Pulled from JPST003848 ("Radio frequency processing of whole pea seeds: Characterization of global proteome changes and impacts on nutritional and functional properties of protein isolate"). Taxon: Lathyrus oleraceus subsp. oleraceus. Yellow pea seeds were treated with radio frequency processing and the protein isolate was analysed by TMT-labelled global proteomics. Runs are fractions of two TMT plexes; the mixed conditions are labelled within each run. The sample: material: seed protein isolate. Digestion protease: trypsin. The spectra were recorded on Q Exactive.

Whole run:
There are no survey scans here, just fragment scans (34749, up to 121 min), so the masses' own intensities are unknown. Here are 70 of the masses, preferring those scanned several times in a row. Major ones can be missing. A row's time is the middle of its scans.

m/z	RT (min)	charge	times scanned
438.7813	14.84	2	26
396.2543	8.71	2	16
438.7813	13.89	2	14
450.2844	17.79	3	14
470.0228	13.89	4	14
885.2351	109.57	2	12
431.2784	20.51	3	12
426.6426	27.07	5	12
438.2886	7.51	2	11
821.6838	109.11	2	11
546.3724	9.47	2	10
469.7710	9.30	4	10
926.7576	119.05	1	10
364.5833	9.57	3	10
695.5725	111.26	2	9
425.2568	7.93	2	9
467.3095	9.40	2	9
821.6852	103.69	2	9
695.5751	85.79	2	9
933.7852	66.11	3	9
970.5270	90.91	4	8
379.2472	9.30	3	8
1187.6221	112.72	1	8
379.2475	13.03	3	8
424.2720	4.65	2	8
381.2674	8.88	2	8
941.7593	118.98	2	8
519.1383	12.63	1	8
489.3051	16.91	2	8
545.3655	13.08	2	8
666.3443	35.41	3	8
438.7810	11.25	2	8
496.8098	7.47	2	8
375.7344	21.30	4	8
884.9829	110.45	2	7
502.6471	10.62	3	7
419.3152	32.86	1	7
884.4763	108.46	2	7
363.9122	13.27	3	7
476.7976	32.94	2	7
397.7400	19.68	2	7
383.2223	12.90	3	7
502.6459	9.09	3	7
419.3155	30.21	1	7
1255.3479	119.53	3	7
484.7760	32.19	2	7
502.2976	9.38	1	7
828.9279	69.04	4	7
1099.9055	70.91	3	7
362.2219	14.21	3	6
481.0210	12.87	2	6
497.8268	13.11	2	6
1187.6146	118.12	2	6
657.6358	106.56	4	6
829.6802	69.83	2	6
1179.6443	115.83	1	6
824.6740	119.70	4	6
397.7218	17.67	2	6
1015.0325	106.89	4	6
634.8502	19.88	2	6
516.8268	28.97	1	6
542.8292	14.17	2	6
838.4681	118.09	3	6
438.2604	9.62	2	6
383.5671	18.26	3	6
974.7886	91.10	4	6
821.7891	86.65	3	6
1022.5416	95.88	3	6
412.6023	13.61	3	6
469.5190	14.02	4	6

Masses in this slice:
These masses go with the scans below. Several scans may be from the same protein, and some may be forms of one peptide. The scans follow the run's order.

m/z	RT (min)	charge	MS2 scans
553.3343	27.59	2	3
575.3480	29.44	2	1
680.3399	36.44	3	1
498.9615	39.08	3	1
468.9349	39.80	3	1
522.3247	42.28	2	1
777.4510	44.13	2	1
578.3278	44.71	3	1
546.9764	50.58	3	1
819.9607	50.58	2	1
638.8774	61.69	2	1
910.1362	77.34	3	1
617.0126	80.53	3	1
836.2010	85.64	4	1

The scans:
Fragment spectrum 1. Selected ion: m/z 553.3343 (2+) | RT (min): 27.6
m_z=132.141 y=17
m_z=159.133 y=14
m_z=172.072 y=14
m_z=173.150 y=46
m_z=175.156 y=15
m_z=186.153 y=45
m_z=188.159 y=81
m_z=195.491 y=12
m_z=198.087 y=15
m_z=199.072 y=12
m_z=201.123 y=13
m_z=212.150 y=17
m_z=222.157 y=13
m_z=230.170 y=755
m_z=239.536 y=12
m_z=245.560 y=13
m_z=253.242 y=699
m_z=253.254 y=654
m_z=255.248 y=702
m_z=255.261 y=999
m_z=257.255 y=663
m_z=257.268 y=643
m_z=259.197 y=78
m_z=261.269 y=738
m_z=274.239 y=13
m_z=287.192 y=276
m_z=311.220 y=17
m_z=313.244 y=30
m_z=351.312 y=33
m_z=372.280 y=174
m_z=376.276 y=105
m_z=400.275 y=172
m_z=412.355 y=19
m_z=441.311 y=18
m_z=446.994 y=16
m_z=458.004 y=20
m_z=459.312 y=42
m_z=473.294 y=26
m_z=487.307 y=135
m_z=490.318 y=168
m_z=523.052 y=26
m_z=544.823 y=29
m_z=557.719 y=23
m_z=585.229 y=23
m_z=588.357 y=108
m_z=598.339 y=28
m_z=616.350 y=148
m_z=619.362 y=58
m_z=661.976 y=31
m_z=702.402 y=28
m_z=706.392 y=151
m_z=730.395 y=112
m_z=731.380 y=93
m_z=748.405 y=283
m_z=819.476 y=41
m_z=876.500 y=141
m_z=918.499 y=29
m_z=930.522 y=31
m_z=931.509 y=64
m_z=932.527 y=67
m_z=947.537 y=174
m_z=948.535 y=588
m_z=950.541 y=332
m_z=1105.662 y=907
Fragment assignments:
m/z 230.170: whole tag
m/z 259.197: a1
m/z 287.192: b1
m/z 372.280: a2
m/z 376.276: y1
m/z 400.275: b2
m/z 459.312: a3
m/z 487.307: b3
m/z 544.823: precursor-NH3 2+
m/z 619.362: y4
m/z 702.402: a6
m/z 706.392: y5
m/z 730.395: b6
m/z 819.476: y6
m/z 1105.662: precursor
ID: [+229.1629]-GISGGEK[+229.1629]
Posterior probability: 90%
Protein: ABC transporter G member 34 (KIW84_064813, A0A9D4WBA5)

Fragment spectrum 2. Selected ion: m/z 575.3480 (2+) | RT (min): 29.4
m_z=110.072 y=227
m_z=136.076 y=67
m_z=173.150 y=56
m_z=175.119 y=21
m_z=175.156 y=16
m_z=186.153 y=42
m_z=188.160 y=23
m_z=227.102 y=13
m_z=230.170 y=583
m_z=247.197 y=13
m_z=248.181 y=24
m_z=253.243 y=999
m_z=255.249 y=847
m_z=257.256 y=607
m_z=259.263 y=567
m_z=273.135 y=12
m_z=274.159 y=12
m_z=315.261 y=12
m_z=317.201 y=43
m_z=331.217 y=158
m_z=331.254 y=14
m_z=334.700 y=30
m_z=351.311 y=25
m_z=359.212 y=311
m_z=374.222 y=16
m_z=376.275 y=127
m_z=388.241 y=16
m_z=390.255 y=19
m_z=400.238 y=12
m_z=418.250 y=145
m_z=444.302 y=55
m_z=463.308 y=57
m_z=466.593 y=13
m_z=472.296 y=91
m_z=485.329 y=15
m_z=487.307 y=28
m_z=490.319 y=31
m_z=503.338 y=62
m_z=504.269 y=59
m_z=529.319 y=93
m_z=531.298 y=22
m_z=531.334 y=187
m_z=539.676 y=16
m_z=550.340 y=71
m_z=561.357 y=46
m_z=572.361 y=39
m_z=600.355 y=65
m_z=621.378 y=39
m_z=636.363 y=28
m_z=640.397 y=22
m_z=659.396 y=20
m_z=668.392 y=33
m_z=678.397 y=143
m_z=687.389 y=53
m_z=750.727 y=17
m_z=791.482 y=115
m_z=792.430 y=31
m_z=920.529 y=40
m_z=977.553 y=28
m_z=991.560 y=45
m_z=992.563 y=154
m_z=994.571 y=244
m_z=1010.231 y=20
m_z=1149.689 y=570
Fragment assignments:
m/z 230.170: whole tag
m/z 331.217: a1
m/z 359.212: b1
m/z 376.275: y1
m/z 444.302: a2
m/z 463.308: y2
m/z 472.296: b2
m/z 529.319: b3
m/z 550.340: y3
m/z 572.361: a4
m/z 600.355: b4
m/z 621.378: y4
m/z 659.396: a5
m/z 678.397: y5
m/z 687.389: b5
m/z 791.482: y6
m/z 1149.689: precursor
ID: [+229.1629]-EIGASSK[+229.1629]
Posterior probability: 99%
Protein: Protein hir2 (KIW84_011941, A0A9D5BG96)

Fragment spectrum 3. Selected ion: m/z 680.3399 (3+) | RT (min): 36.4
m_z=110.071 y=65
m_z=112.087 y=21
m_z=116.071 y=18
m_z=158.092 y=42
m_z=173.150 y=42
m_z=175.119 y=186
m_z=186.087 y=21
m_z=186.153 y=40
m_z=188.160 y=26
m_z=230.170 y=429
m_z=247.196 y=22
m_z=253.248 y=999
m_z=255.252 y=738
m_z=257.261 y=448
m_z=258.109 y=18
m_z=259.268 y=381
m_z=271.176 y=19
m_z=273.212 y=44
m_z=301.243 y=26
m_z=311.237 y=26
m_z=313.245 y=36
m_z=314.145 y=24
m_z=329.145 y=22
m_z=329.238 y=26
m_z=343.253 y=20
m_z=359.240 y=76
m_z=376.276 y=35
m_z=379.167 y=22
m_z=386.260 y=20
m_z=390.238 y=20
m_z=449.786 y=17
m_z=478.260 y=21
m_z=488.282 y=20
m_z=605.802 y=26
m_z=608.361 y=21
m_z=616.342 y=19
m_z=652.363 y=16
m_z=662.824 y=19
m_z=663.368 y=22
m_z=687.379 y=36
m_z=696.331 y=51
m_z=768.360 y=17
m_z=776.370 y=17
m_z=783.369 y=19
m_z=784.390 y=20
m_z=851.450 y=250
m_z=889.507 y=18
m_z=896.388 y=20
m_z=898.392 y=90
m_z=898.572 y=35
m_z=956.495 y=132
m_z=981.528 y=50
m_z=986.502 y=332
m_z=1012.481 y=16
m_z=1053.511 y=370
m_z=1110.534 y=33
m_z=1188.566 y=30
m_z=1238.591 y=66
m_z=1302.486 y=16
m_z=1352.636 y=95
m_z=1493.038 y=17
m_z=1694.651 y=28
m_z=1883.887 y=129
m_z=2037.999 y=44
Fragment assignments:
m/z 112.087: immonium R-NH3
m/z 158.092: y1-NH3
m/z 175.119: y1
m/z 230.170: whole tag
m/z 271.176: y2-NH3
m/z 314.145: QNA internal
m/z 329.145: AQE internal
m/z 359.240: y3
m/z 379.167: b1
m/z 488.282: y4
m/z 616.342: y5
m/z 687.379: y6
m/z 776.370: b10 2+
m/z 784.390: y7-NH3
m/z 851.450: b3
m/z 986.502: y9
m/z 1053.511: b5
m/z 1110.534: b6
m/z 1188.566: y11
m/z 1238.591: b7
m/z 1352.636: b8
ID: [+229.1629]-C[+45.9877]K[+229.1629]DSN[+0.9840]GQNAQEALR
Posterior probability: 90%
Protein: 60S ribosomal protein L10 (KIW84_021974, A0A9D5B626)

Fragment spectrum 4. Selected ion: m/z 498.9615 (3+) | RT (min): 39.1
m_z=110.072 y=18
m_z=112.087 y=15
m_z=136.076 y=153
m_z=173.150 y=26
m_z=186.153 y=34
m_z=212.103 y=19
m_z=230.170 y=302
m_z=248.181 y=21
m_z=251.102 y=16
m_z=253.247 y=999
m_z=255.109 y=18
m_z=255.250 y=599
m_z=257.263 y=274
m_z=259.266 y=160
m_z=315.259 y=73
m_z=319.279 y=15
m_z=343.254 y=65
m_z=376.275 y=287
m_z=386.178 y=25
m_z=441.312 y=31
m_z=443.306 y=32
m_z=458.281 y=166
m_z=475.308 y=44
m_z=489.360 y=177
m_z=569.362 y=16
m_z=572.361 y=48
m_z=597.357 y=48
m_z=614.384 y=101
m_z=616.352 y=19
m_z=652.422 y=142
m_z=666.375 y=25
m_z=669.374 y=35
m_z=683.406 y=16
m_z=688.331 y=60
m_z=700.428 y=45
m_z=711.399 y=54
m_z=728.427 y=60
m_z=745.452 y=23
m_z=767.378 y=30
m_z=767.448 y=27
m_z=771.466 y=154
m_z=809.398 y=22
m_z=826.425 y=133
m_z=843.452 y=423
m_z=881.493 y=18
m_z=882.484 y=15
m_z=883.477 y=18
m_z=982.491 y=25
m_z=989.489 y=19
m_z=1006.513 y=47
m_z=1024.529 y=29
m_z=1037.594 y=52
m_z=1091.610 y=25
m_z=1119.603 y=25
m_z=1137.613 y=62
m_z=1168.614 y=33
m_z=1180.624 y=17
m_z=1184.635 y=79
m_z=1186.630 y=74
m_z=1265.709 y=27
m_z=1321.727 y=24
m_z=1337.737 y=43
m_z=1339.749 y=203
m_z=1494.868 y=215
Fragment assignments:
m/z 112.087: immonium R-NH3
m/z 136.076: immonium Y
m/z 230.170: whole tag
m/z 315.259: a1
m/z 343.254: b1
m/z 376.275: y1
m/z 386.178: DRN internal
m/z 458.281: b2
m/z 489.360: y2
m/z 597.357: b3-NH3
m/z 614.384: b3
m/z 652.422: y3
m/z 700.428: a4
m/z 711.399: b4-NH3
m/z 728.427: b4
m/z 767.448: y4
m/z 826.425: b5-NH3
m/z 843.452: b5
m/z 881.493: y5
m/z 989.489: b6-NH3
m/z 1006.513: b6
m/z 1037.594: y6
m/z 1091.610: a7
m/z 1119.603: b7
m/z 1494.868: precursor
ID: [+229.1629]-IDRNDYLK[+229.1629]
Posterior probability: 99%
Protein: 60S ribosomal protein L10 (KIW84_021974, A0A9D5B626)

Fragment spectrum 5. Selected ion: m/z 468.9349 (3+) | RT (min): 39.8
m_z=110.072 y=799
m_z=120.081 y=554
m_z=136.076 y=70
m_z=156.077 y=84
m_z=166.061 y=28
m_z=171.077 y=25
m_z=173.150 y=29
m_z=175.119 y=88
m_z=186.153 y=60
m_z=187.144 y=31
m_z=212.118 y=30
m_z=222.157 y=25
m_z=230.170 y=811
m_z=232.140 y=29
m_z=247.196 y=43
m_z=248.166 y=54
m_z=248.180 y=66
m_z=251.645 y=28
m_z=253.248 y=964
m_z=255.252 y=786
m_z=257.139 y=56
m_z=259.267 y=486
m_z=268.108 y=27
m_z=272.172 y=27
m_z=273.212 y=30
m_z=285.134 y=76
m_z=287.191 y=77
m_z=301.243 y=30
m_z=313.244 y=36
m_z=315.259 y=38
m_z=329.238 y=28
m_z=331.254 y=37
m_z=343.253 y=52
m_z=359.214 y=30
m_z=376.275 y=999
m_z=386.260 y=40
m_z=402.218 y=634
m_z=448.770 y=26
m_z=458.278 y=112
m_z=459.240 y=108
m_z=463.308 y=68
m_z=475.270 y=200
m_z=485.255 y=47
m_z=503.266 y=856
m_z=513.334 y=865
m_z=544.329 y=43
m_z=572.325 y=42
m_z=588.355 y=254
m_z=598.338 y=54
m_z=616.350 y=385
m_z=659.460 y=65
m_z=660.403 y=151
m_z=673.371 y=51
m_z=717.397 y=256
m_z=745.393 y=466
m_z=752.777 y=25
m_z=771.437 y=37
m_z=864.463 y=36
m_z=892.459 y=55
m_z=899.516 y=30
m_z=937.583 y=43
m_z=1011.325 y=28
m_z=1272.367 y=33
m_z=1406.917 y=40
Fragment assignments:
m/z 110.072: immonium H
m/z 120.081: immonium F
m/z 230.170: whole tag
m/z 257.139: FH-CO internal
m/z 285.134: FH internal
m/z 287.191: b1
m/z 376.275: y1
m/z 402.218: b2
m/z 475.270: a3
m/z 485.255: b3-H2O
m/z 503.266: b3
m/z 513.334: y2
m/z 588.355: a4
m/z 598.338: b4-H2O
m/z 616.350: b4
m/z 660.403: y3
m/z 717.397: a5
m/z 745.393: b5
m/z 771.437: y4-H2O
m/z 864.463: a6
m/z 892.459: b6
ID: [+229.1629]-GDTLEFHK[+229.1629]
Posterior probability: 99%
Protein: non-specific serine/threonine protein kinase (KIW84_020682, A0A9D4Y801)

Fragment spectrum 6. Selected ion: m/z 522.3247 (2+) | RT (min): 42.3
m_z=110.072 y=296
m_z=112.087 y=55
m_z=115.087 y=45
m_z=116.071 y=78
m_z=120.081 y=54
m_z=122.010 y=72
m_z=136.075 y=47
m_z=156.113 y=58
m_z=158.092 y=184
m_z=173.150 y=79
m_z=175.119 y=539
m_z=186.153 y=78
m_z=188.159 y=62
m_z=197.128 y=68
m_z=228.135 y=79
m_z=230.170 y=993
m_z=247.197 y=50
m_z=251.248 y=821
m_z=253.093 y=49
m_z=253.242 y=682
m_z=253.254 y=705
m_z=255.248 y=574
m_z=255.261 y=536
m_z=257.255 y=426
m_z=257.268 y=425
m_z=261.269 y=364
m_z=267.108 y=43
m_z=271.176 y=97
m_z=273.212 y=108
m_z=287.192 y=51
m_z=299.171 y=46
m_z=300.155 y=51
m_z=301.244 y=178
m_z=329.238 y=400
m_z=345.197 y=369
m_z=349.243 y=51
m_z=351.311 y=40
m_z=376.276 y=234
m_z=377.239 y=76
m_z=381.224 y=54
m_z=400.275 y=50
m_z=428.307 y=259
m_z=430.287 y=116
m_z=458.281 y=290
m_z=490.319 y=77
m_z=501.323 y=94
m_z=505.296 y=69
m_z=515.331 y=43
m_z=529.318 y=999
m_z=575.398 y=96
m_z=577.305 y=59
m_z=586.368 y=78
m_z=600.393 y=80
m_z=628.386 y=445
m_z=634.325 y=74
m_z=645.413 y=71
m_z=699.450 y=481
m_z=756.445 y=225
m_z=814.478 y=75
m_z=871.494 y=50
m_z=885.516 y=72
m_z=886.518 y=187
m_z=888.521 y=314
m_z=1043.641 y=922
Fragment assignments:
m/z 112.087: immonium R-NH3
m/z 158.092: y1-NH3
m/z 175.119: y1
m/z 230.170: whole tag
m/z 271.176: y2-NH3
m/z 299.171: AVQ internal
m/z 345.197: b1
m/z 430.287: a2
m/z 458.281: b2
m/z 501.323: a3
m/z 515.331: y4
m/z 529.318: b3
m/z 586.368: y5
m/z 600.393: a4
m/z 628.386: b4
m/z 699.450: y6
m/z 756.445: b5
m/z 1043.641: precursor
ID: [+229.1629]-DIAVQIR
Posterior probability: 99%
Protein: Protein hir2 (KIW84_011941, A0A9D5BG96)

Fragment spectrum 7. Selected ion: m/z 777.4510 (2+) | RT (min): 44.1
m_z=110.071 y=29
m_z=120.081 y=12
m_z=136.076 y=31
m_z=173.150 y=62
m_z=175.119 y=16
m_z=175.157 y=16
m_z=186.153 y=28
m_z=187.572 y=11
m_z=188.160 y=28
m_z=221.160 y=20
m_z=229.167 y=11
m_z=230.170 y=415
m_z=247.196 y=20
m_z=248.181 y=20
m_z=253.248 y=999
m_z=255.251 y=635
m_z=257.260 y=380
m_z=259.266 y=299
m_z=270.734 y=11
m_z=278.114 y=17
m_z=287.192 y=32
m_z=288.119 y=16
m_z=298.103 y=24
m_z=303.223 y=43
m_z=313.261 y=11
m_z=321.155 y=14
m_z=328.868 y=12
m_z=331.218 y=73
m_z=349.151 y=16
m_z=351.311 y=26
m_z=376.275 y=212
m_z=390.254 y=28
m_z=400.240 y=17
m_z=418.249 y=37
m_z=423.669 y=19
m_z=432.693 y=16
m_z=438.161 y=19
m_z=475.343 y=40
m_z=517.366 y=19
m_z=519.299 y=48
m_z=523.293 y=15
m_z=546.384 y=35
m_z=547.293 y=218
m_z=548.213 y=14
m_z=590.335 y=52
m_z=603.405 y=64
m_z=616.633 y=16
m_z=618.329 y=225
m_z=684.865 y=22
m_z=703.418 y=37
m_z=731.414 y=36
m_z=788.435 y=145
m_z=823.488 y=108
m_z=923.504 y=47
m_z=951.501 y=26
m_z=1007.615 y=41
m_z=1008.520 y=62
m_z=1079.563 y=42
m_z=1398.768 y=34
Fragment assignments:
m/z 136.076: immonium Y
m/z 230.170: whole tag
m/z 278.114: GYG internal
m/z 288.119: SEA internal
m/z 303.223: a1
m/z 331.218: b1
m/z 349.151: GYGA internal
m/z 376.275: y1
m/z 390.254: a2
m/z 400.240: b2-H2O
m/z 418.249: b2
m/z 475.343: y2
m/z 519.299: a3
m/z 546.384: y3
m/z 547.293: b3
m/z 590.335: a4
m/z 603.405: y4
m/z 618.329: b4
m/z 703.418: a5
m/z 731.414: b5
m/z 788.435: b6
m/z 823.488: y6
m/z 923.504: a7
m/z 951.501: b7
m/z 1007.615: y8
m/z 1008.520: b8
m/z 1079.563: b9
ID: [+229.1629]-TSEAIGYGAVK[+229.1629]
Posterior probability: 99%
Protein: arginine--tRNA ligase (KIW84_030766, A0A9D5AWN3)

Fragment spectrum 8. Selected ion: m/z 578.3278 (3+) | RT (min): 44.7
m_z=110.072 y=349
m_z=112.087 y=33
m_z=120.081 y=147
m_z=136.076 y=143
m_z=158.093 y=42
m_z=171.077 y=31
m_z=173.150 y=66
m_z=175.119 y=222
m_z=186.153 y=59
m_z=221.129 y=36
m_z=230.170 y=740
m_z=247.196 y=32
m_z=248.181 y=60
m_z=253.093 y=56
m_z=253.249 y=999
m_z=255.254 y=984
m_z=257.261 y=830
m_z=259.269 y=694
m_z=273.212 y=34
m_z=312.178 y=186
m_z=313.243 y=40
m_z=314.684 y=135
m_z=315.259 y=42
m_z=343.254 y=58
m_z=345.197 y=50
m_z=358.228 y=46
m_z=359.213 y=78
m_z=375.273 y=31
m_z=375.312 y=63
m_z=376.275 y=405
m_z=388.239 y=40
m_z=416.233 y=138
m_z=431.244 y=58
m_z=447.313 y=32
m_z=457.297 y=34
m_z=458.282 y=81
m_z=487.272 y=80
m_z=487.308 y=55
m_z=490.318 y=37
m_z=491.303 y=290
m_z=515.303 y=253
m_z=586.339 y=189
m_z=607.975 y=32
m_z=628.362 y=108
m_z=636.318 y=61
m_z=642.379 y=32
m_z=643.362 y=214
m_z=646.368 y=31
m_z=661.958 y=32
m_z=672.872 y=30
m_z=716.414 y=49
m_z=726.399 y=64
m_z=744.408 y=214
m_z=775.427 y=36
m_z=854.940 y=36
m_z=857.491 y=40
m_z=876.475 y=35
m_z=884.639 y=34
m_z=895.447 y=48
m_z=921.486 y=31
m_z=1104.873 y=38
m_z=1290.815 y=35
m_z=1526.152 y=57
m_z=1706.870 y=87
Fragment assignments:
m/z 110.072: immonium H
m/z 120.081: immonium F
m/z 230.170: whole tag
m/z 314.684: y3 2+
m/z 345.197: b1
m/z 376.275: y1
m/z 388.239: a2
m/z 416.233: b2
m/z 487.308: a3
m/z 491.303: y2
m/z 515.303: b3
m/z 586.339: b4
m/z 628.362: y3
m/z 643.362: b5
m/z 716.414: a6
m/z 726.399: b6-H2O
m/z 744.408: b6
m/z 775.427: y4
m/z 857.491: b7
m/z 876.475: y5
ID: [+229.1629]-DAVAGTITFHDK[+229.1629]
Posterior probability: 99%
Protein: Malate synthase (KIW84_045377, A0A9D4XIW6)

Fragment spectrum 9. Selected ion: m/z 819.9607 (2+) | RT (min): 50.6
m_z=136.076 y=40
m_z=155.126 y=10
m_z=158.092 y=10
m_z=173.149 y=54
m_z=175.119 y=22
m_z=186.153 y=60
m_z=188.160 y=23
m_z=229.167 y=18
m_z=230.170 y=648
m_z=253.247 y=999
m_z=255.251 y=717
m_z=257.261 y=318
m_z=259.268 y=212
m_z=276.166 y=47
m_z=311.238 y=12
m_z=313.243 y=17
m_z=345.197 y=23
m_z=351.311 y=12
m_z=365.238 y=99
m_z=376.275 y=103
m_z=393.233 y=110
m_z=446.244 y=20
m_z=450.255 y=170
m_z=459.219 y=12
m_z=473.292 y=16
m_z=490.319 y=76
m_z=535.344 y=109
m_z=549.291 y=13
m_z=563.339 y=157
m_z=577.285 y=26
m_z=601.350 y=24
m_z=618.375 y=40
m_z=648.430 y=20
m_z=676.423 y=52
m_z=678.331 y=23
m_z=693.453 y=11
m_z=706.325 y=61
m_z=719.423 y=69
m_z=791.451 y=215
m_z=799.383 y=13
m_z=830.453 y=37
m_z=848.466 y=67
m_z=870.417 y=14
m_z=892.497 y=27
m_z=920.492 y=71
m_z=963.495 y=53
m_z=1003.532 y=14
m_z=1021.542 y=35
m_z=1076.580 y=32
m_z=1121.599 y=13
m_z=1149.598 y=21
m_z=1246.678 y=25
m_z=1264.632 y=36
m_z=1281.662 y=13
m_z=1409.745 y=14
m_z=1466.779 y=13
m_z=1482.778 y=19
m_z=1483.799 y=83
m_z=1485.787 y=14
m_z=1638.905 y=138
Fragment assignments:
m/z 136.076: immonium Y
m/z 230.170: whole tag
m/z 365.238: a1
m/z 376.275: y1
m/z 393.233: b1
m/z 450.255: b2
m/z 473.292: y2-NH3
m/z 490.319: y2
m/z 535.344: a3
m/z 563.339: b3
m/z 601.350: y3-NH3
m/z 618.375: y3
m/z 648.430: a4
m/z 676.423: b4
m/z 719.423: y4
m/z 791.451: b5
m/z 830.453: y5-H2O
m/z 848.466: y5
m/z 892.497: a6
m/z 920.492: b6
m/z 963.495: y6
m/z 1003.532: b7-H2O
m/z 1021.542: b7
m/z 1076.580: y7
m/z 1121.599: a8
m/z 1149.598: b8
m/z 1246.678: y9
m/z 1638.905: precursor
ID: [+229.1629]-YGLLDETQNK[+229.1629]
Posterior probability: 99%
Protein: 40S ribosomal protein S9-2 (KIW84_041682, A0A9D4XAX4)

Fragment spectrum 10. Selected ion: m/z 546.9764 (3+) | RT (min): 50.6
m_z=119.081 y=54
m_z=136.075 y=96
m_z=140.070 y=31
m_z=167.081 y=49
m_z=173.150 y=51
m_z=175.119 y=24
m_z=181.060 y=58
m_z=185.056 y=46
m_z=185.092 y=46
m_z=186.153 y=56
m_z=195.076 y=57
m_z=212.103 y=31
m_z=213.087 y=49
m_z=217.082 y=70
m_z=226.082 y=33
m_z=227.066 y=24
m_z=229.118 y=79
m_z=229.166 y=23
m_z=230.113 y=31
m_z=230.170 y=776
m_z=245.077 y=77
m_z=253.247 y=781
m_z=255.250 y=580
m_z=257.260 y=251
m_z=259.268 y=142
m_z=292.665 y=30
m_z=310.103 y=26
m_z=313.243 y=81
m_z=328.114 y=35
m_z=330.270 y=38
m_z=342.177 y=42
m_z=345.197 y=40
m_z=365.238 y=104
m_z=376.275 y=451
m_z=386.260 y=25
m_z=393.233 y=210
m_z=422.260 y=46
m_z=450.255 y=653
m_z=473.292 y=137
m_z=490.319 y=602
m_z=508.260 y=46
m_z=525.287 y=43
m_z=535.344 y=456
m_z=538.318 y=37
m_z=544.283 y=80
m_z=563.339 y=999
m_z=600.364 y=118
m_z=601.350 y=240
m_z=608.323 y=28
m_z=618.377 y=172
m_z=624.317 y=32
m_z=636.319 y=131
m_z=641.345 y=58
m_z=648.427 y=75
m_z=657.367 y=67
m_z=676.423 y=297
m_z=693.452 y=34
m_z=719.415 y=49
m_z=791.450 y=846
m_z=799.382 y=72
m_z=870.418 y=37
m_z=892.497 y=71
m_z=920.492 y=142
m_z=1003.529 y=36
The same neutral mass as scan 9, in a different charge state and at about the same time. Recurring here: that scan's b2, b3, b4, b5, b6, y1, y2 and y3.
Fragment assignments:
m/z 136.075: immonium Y
m/z 212.103: TQ-H2O internal
m/z 217.082: DE-CO internal
m/z 227.066: DE-H2O internal
m/z 229.118: LD internal
m/z 230.113: TQ internal
m/z 230.170: whole tag
m/z 245.077: DE internal
m/z 365.238: a1
m/z 376.275: y1
m/z 393.233: b1
m/z 422.260: a2
m/z 450.255: b2
m/z 473.292: y2-NH3
m/z 490.319: y2
m/z 535.344: a3
m/z 563.339: b3
m/z 600.364: y3-H2O
m/z 601.350: y3-NH3
m/z 618.377: y3
m/z 648.427: a4
m/z 676.423: b4
m/z 791.450: b5
m/z 892.497: a6
m/z 920.492: b6
m/z 1003.529: b7-H2O
ID: [+229.1629]-YGLLDETQNK[+229.1629]
Posterior probability: 99%
Protein: 40S ribosomal protein S9-2 (KIW84_041682, A0A9D4XAX4)

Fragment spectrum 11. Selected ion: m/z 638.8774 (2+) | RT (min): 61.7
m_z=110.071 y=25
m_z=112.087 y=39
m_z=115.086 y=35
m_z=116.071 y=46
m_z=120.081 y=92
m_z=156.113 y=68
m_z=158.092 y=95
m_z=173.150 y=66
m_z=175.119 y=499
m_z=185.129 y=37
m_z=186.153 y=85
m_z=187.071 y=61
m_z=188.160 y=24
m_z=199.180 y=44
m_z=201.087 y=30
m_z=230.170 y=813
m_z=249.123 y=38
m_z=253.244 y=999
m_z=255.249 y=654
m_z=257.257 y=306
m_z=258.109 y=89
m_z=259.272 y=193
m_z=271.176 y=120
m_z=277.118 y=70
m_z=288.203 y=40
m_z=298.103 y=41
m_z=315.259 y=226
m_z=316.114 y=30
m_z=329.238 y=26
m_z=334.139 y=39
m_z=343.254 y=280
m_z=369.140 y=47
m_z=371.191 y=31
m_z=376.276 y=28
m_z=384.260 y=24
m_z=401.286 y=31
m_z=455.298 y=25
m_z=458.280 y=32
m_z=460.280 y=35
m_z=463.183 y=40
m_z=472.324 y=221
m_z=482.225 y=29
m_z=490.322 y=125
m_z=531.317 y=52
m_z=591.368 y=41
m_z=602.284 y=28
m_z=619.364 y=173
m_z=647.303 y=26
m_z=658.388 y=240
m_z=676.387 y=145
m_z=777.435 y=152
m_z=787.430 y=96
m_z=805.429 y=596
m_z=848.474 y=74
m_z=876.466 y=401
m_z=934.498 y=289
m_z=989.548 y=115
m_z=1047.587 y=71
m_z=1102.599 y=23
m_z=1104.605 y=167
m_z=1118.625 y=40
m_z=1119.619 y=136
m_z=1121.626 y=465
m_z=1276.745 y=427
Fragment assignments:
m/z 112.087: immonium R-NH3
m/z 120.081: immonium F
m/z 158.092: y1-NH3
m/z 175.119: y1
m/z 185.129: AL internal
m/z 187.071: EG internal
m/z 201.087: EA internal
m/z 230.170: whole tag
m/z 249.123: FE-CO internal
m/z 258.109: GEA internal
m/z 271.176: y2-NH3
m/z 277.118: FE internal
m/z 288.203: y2
m/z 298.103: EGE-H2O internal
m/z 315.259: a1
m/z 316.114: EGE internal
m/z 334.139: FEG internal
m/z 343.254: b1
m/z 371.191: GEAL internal
m/z 384.260: y3-NH3
m/z 401.286: y3
m/z 455.298: y4-NH3
m/z 463.183: FEGE internal
m/z 472.324: y4
m/z 490.322: b2
m/z 591.368: a3
m/z 619.364: b3
m/z 658.388: y6
m/z 676.387: b4
m/z 777.435: a5
m/z 787.430: y7
m/z 805.429: b5
m/z 848.474: a6
m/z 876.466: b6
m/z 934.498: y8
m/z 989.548: b7
m/z 1276.745: precursor
ID: [+229.1629]-IFEGEALLR
Posterior probability: 99%
Protein: 40S ribosomal protein S9-2 (KIW84_041682, A0A9D4XAX4)

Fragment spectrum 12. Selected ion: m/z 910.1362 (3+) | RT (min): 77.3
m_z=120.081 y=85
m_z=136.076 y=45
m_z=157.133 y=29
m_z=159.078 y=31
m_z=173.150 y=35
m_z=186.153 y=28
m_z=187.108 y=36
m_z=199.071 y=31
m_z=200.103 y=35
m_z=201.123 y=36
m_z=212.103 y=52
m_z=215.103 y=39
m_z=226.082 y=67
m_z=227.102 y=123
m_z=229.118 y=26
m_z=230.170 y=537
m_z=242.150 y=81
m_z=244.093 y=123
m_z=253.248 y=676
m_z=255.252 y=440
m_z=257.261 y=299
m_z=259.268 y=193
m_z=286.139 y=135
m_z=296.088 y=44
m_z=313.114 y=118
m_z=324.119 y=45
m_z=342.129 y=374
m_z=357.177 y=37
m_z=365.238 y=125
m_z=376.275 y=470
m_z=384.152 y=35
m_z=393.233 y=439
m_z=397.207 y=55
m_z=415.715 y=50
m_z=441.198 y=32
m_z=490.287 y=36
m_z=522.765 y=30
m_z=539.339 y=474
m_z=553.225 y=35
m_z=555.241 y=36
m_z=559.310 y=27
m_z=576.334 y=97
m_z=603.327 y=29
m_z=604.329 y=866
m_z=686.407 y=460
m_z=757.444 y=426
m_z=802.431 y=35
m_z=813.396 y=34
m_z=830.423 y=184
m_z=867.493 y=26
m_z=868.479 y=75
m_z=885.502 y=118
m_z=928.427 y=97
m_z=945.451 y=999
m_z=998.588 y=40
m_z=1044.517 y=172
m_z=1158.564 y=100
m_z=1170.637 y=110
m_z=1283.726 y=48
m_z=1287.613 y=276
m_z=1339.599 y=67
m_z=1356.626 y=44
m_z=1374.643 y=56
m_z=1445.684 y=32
Fragment assignments:
m/z 120.081: immonium F
m/z 136.076: immonium Y
m/z 159.078: SA internal
m/z 187.108: DV-CO internal
m/z 200.103: QA internal
m/z 201.123: DL-CO internal
m/z 212.103: PN internal
m/z 215.103: DV internal
m/z 226.082: NE-H2O internal
m/z 227.102: PE internal
m/z 229.118: DL internal
m/z 230.170: whole tag
m/z 242.150: LQ internal
m/z 244.093: NE internal
m/z 286.139: IGD internal
m/z 324.119: PED-H2O internal
m/z 342.129: PED internal
m/z 357.177: DLQ internal
m/z 365.238: a1
m/z 376.275: y1
m/z 393.233: b1
m/z 441.198: PEDV internal
m/z 490.287: b2
m/z 539.339: y2
m/z 553.225: PNPED internal
m/z 555.241: PEDVN internal
m/z 576.334: a3
m/z 604.329: b3
m/z 686.407: y3
m/z 757.444: y4
m/z 802.431: a5
m/z 813.396: b5-NH3
m/z 830.423: b5
m/z 868.479: y5-NH3
m/z 885.502: y5
m/z 928.427: b6-NH3
m/z 945.451: b6
m/z 998.588: y6
m/z 1044.517: b7
m/z 1158.564: b8
m/z 1170.637: y8
m/z 1283.726: y9
m/z 1287.613: b9
m/z 1356.626: b10-H2O
m/z 1374.643: b10
m/z 1445.684: b11
ID: [+229.1629]-YPNPEDVNESAIGDLQAFYK[+229.1629]
Posterior probability: 99%
Protein: arginine--tRNA ligase (KIW84_030766, A0A9D5AWN3)

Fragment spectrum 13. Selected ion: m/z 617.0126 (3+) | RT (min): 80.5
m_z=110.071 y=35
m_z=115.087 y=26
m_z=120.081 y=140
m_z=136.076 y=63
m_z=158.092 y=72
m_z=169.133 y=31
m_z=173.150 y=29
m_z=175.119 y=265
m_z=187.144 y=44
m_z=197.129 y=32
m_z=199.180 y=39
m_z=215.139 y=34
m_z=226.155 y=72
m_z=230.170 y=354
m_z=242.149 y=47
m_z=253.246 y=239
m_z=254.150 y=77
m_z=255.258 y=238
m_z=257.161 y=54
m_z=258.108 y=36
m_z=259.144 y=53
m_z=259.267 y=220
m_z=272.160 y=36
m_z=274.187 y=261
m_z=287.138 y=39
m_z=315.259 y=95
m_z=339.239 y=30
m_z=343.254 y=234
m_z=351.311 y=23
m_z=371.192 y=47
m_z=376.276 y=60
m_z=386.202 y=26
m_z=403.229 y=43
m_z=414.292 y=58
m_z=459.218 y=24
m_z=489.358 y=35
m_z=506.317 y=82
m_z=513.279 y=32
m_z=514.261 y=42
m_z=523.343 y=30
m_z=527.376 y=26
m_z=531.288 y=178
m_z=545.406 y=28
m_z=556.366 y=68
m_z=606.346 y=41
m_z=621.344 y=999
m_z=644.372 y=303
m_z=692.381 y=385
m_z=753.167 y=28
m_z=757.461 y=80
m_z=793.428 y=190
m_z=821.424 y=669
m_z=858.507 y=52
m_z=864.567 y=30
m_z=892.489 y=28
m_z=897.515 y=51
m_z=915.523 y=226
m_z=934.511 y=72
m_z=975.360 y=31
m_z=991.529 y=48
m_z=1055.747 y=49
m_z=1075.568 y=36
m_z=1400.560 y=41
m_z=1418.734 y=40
Fragment assignments:
m/z 136.076: immonium Y
m/z 158.092: y1-NH3
m/z 175.119: y1
m/z 187.144: TL-CO internal
m/z 197.129: TL-H2O internal
m/z 215.139: TL internal
m/z 230.170: whole tag
m/z 242.149: LQ internal
m/z 254.150: LGT-H2O internal
m/z 257.161: y2-NH3
m/z 258.108: QE internal
m/z 272.160: LGT internal
m/z 274.187: y2
m/z 315.259: a1
m/z 343.254: b1
m/z 371.192: LQE internal
m/z 386.202: y3-NH3
m/z 403.229: y3
m/z 506.317: b2
m/z 513.279: y4-H2O
m/z 514.261: y4-NH3
m/z 531.288: y4
m/z 621.344: b3
m/z 644.372: y5
m/z 692.381: b4
m/z 757.461: y6
m/z 793.428: a5
m/z 821.424: b5
m/z 858.507: y7
m/z 897.515: y8-H2O
m/z 915.523: y8
m/z 934.511: b6
m/z 991.529: b7
ID: [+229.1629]-IYDAELGTLLQEVR
Posterior probability: 99%
Protein: Autophagy- protein 18a (KIW84_031003, A0A9D4XR74)

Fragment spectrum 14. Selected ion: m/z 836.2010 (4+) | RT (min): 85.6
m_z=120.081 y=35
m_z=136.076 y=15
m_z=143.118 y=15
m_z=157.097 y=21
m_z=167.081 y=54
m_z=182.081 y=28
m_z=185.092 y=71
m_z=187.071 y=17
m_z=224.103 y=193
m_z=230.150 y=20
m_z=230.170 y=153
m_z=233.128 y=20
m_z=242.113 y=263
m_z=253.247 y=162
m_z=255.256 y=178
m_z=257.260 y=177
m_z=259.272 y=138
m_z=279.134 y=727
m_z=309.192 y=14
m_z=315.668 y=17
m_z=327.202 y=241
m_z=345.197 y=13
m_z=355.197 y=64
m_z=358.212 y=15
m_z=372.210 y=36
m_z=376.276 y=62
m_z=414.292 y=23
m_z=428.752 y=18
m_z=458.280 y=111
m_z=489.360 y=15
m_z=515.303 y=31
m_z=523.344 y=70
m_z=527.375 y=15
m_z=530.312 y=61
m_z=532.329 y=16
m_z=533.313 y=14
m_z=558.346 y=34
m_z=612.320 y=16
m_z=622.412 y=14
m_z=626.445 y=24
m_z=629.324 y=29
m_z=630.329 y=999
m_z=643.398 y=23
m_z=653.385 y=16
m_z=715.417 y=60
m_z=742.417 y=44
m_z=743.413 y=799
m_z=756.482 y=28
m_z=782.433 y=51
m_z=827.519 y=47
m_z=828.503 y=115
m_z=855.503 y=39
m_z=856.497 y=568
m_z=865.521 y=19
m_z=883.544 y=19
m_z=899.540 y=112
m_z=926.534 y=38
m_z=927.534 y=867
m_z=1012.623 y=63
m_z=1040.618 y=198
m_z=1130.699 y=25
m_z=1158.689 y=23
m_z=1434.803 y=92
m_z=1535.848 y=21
Fragment assignments:
m/z 120.081: immonium F
m/z 136.076: immonium Y
m/z 230.170: whole tag
m/z 345.197: b1
m/z 376.276: y1
m/z 523.344: y2
m/z 530.312: b5 2+
m/z 622.412: y3
m/z 653.385: b7 2+
m/z 782.433: b9 2+
m/z 865.521: b3
m/z 1130.699: a6
m/z 1158.689: b6
m/z 1434.803: b8
ID: [+229.1629]-DYK[+229.1629]PPVFEEIGETNLDDVEAVFK[+229.1629]
Posterior probability: 90%
Protein: non-specific serine/threonine protein kinase (KIW84_020682, A0A9D4Y801)

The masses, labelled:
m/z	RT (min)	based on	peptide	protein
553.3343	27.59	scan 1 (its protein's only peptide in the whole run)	[+229.1629]-GISGGEK[+229.1629]	ABC transporter G member 34 (A0A9D4WBA5) (rests on one peptide)
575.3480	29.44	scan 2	[+229.1629]-EIGASSK[+229.1629]	Protein hir2 (A0A9D5BG96)
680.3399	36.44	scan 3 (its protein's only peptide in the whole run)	[+229.1629]-C[+45.9877]K[+229.1629]DSN[+0.9840]GQNAQEALR	60S ribosomal protein L10 (A0A9D5B626) (rests on one peptide)
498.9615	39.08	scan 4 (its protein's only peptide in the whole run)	[+229.1629]-IDRNDYLK[+229.1629]	60S ribosomal protein L10 (A0A9D5B626) (rests on one peptide)
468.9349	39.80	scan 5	[+229.1629]-GDTLEFHK[+229.1629]	non-specific serine/threonine protein kinase (A0A9D4Y801)
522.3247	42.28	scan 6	[+229.1629]-DIAVQIR	Protein hir2 (A0A9D5BG96)
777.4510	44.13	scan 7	[+229.1629]-TSEAIGYGAVK[+229.1629]	arginine--tRNA ligase (A0A9D5AWN3)
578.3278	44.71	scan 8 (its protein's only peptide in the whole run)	[+229.1629]-DAVAGTITFHDK[+229.1629]	Malate synthase (A0A9D4XIW6) (rests on one peptide)
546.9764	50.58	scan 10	[+229.1629]-YGLLDETQNK[+229.1629]	40S ribosomal protein S9-2 (A0A9D4XAX4)
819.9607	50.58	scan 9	[+229.1629]-YGLLDETQNK[+229.1629]	40S ribosomal protein S9-2 (A0A9D4XAX4)
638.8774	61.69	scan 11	[+229.1629]-IFEGEALLR	40S ribosomal protein S9-2 (A0A9D4XAX4)
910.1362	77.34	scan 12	[+229.1629]-YPNPEDVNESAIGDLQAFYK[+229.1629]	arginine--tRNA ligase (A0A9D5AWN3)
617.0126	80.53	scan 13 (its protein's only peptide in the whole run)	[+229.1629]-IYDAELGTLLQEVR	Autophagy- protein 18a (A0A9D4XR74) (rests on one peptide)
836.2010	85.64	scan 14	[+229.1629]-DYK[+229.1629]PPVFEEIGETNLDDVEAVFK[+229.1629]	non-specific serine/threonine protein kinase (A0A9D4Y801)

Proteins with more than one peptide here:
- Scans 2 and 6: 2 peptides of Protein hir2 (KIW84_011941, A0A9D5BG96). These scans cover residues 248-254 and 269-275 of its 286 residues.
- Scans 3 and 4: 2 peptides of 60S ribosomal protein L10 (KIW84_021974, A0A9D5B626). These scans cover residues 229-242 and 265-272 of its 311 residues.
- Scans 5 and 14: 2 peptides of non-specific serine/threonine protein kinase (KIW84_020682, A0A9D4Y801). These scans cover residues 271-293 and 408-415 of its 441 residues.
- Scans 7 and 12: 2 peptides of arginine--tRNA ligase (KIW84_030766, A0A9D5AWN3). These scans cover residues 197-216 and 439-449 of its 595 residues.
- Scans 9, 10 and 11: 2 peptides of 40S ribosomal protein S9-2 (KIW84_041682, A0A9D4XAX4). These scans cover residues 225-233 and 238-247 of its 350 residues.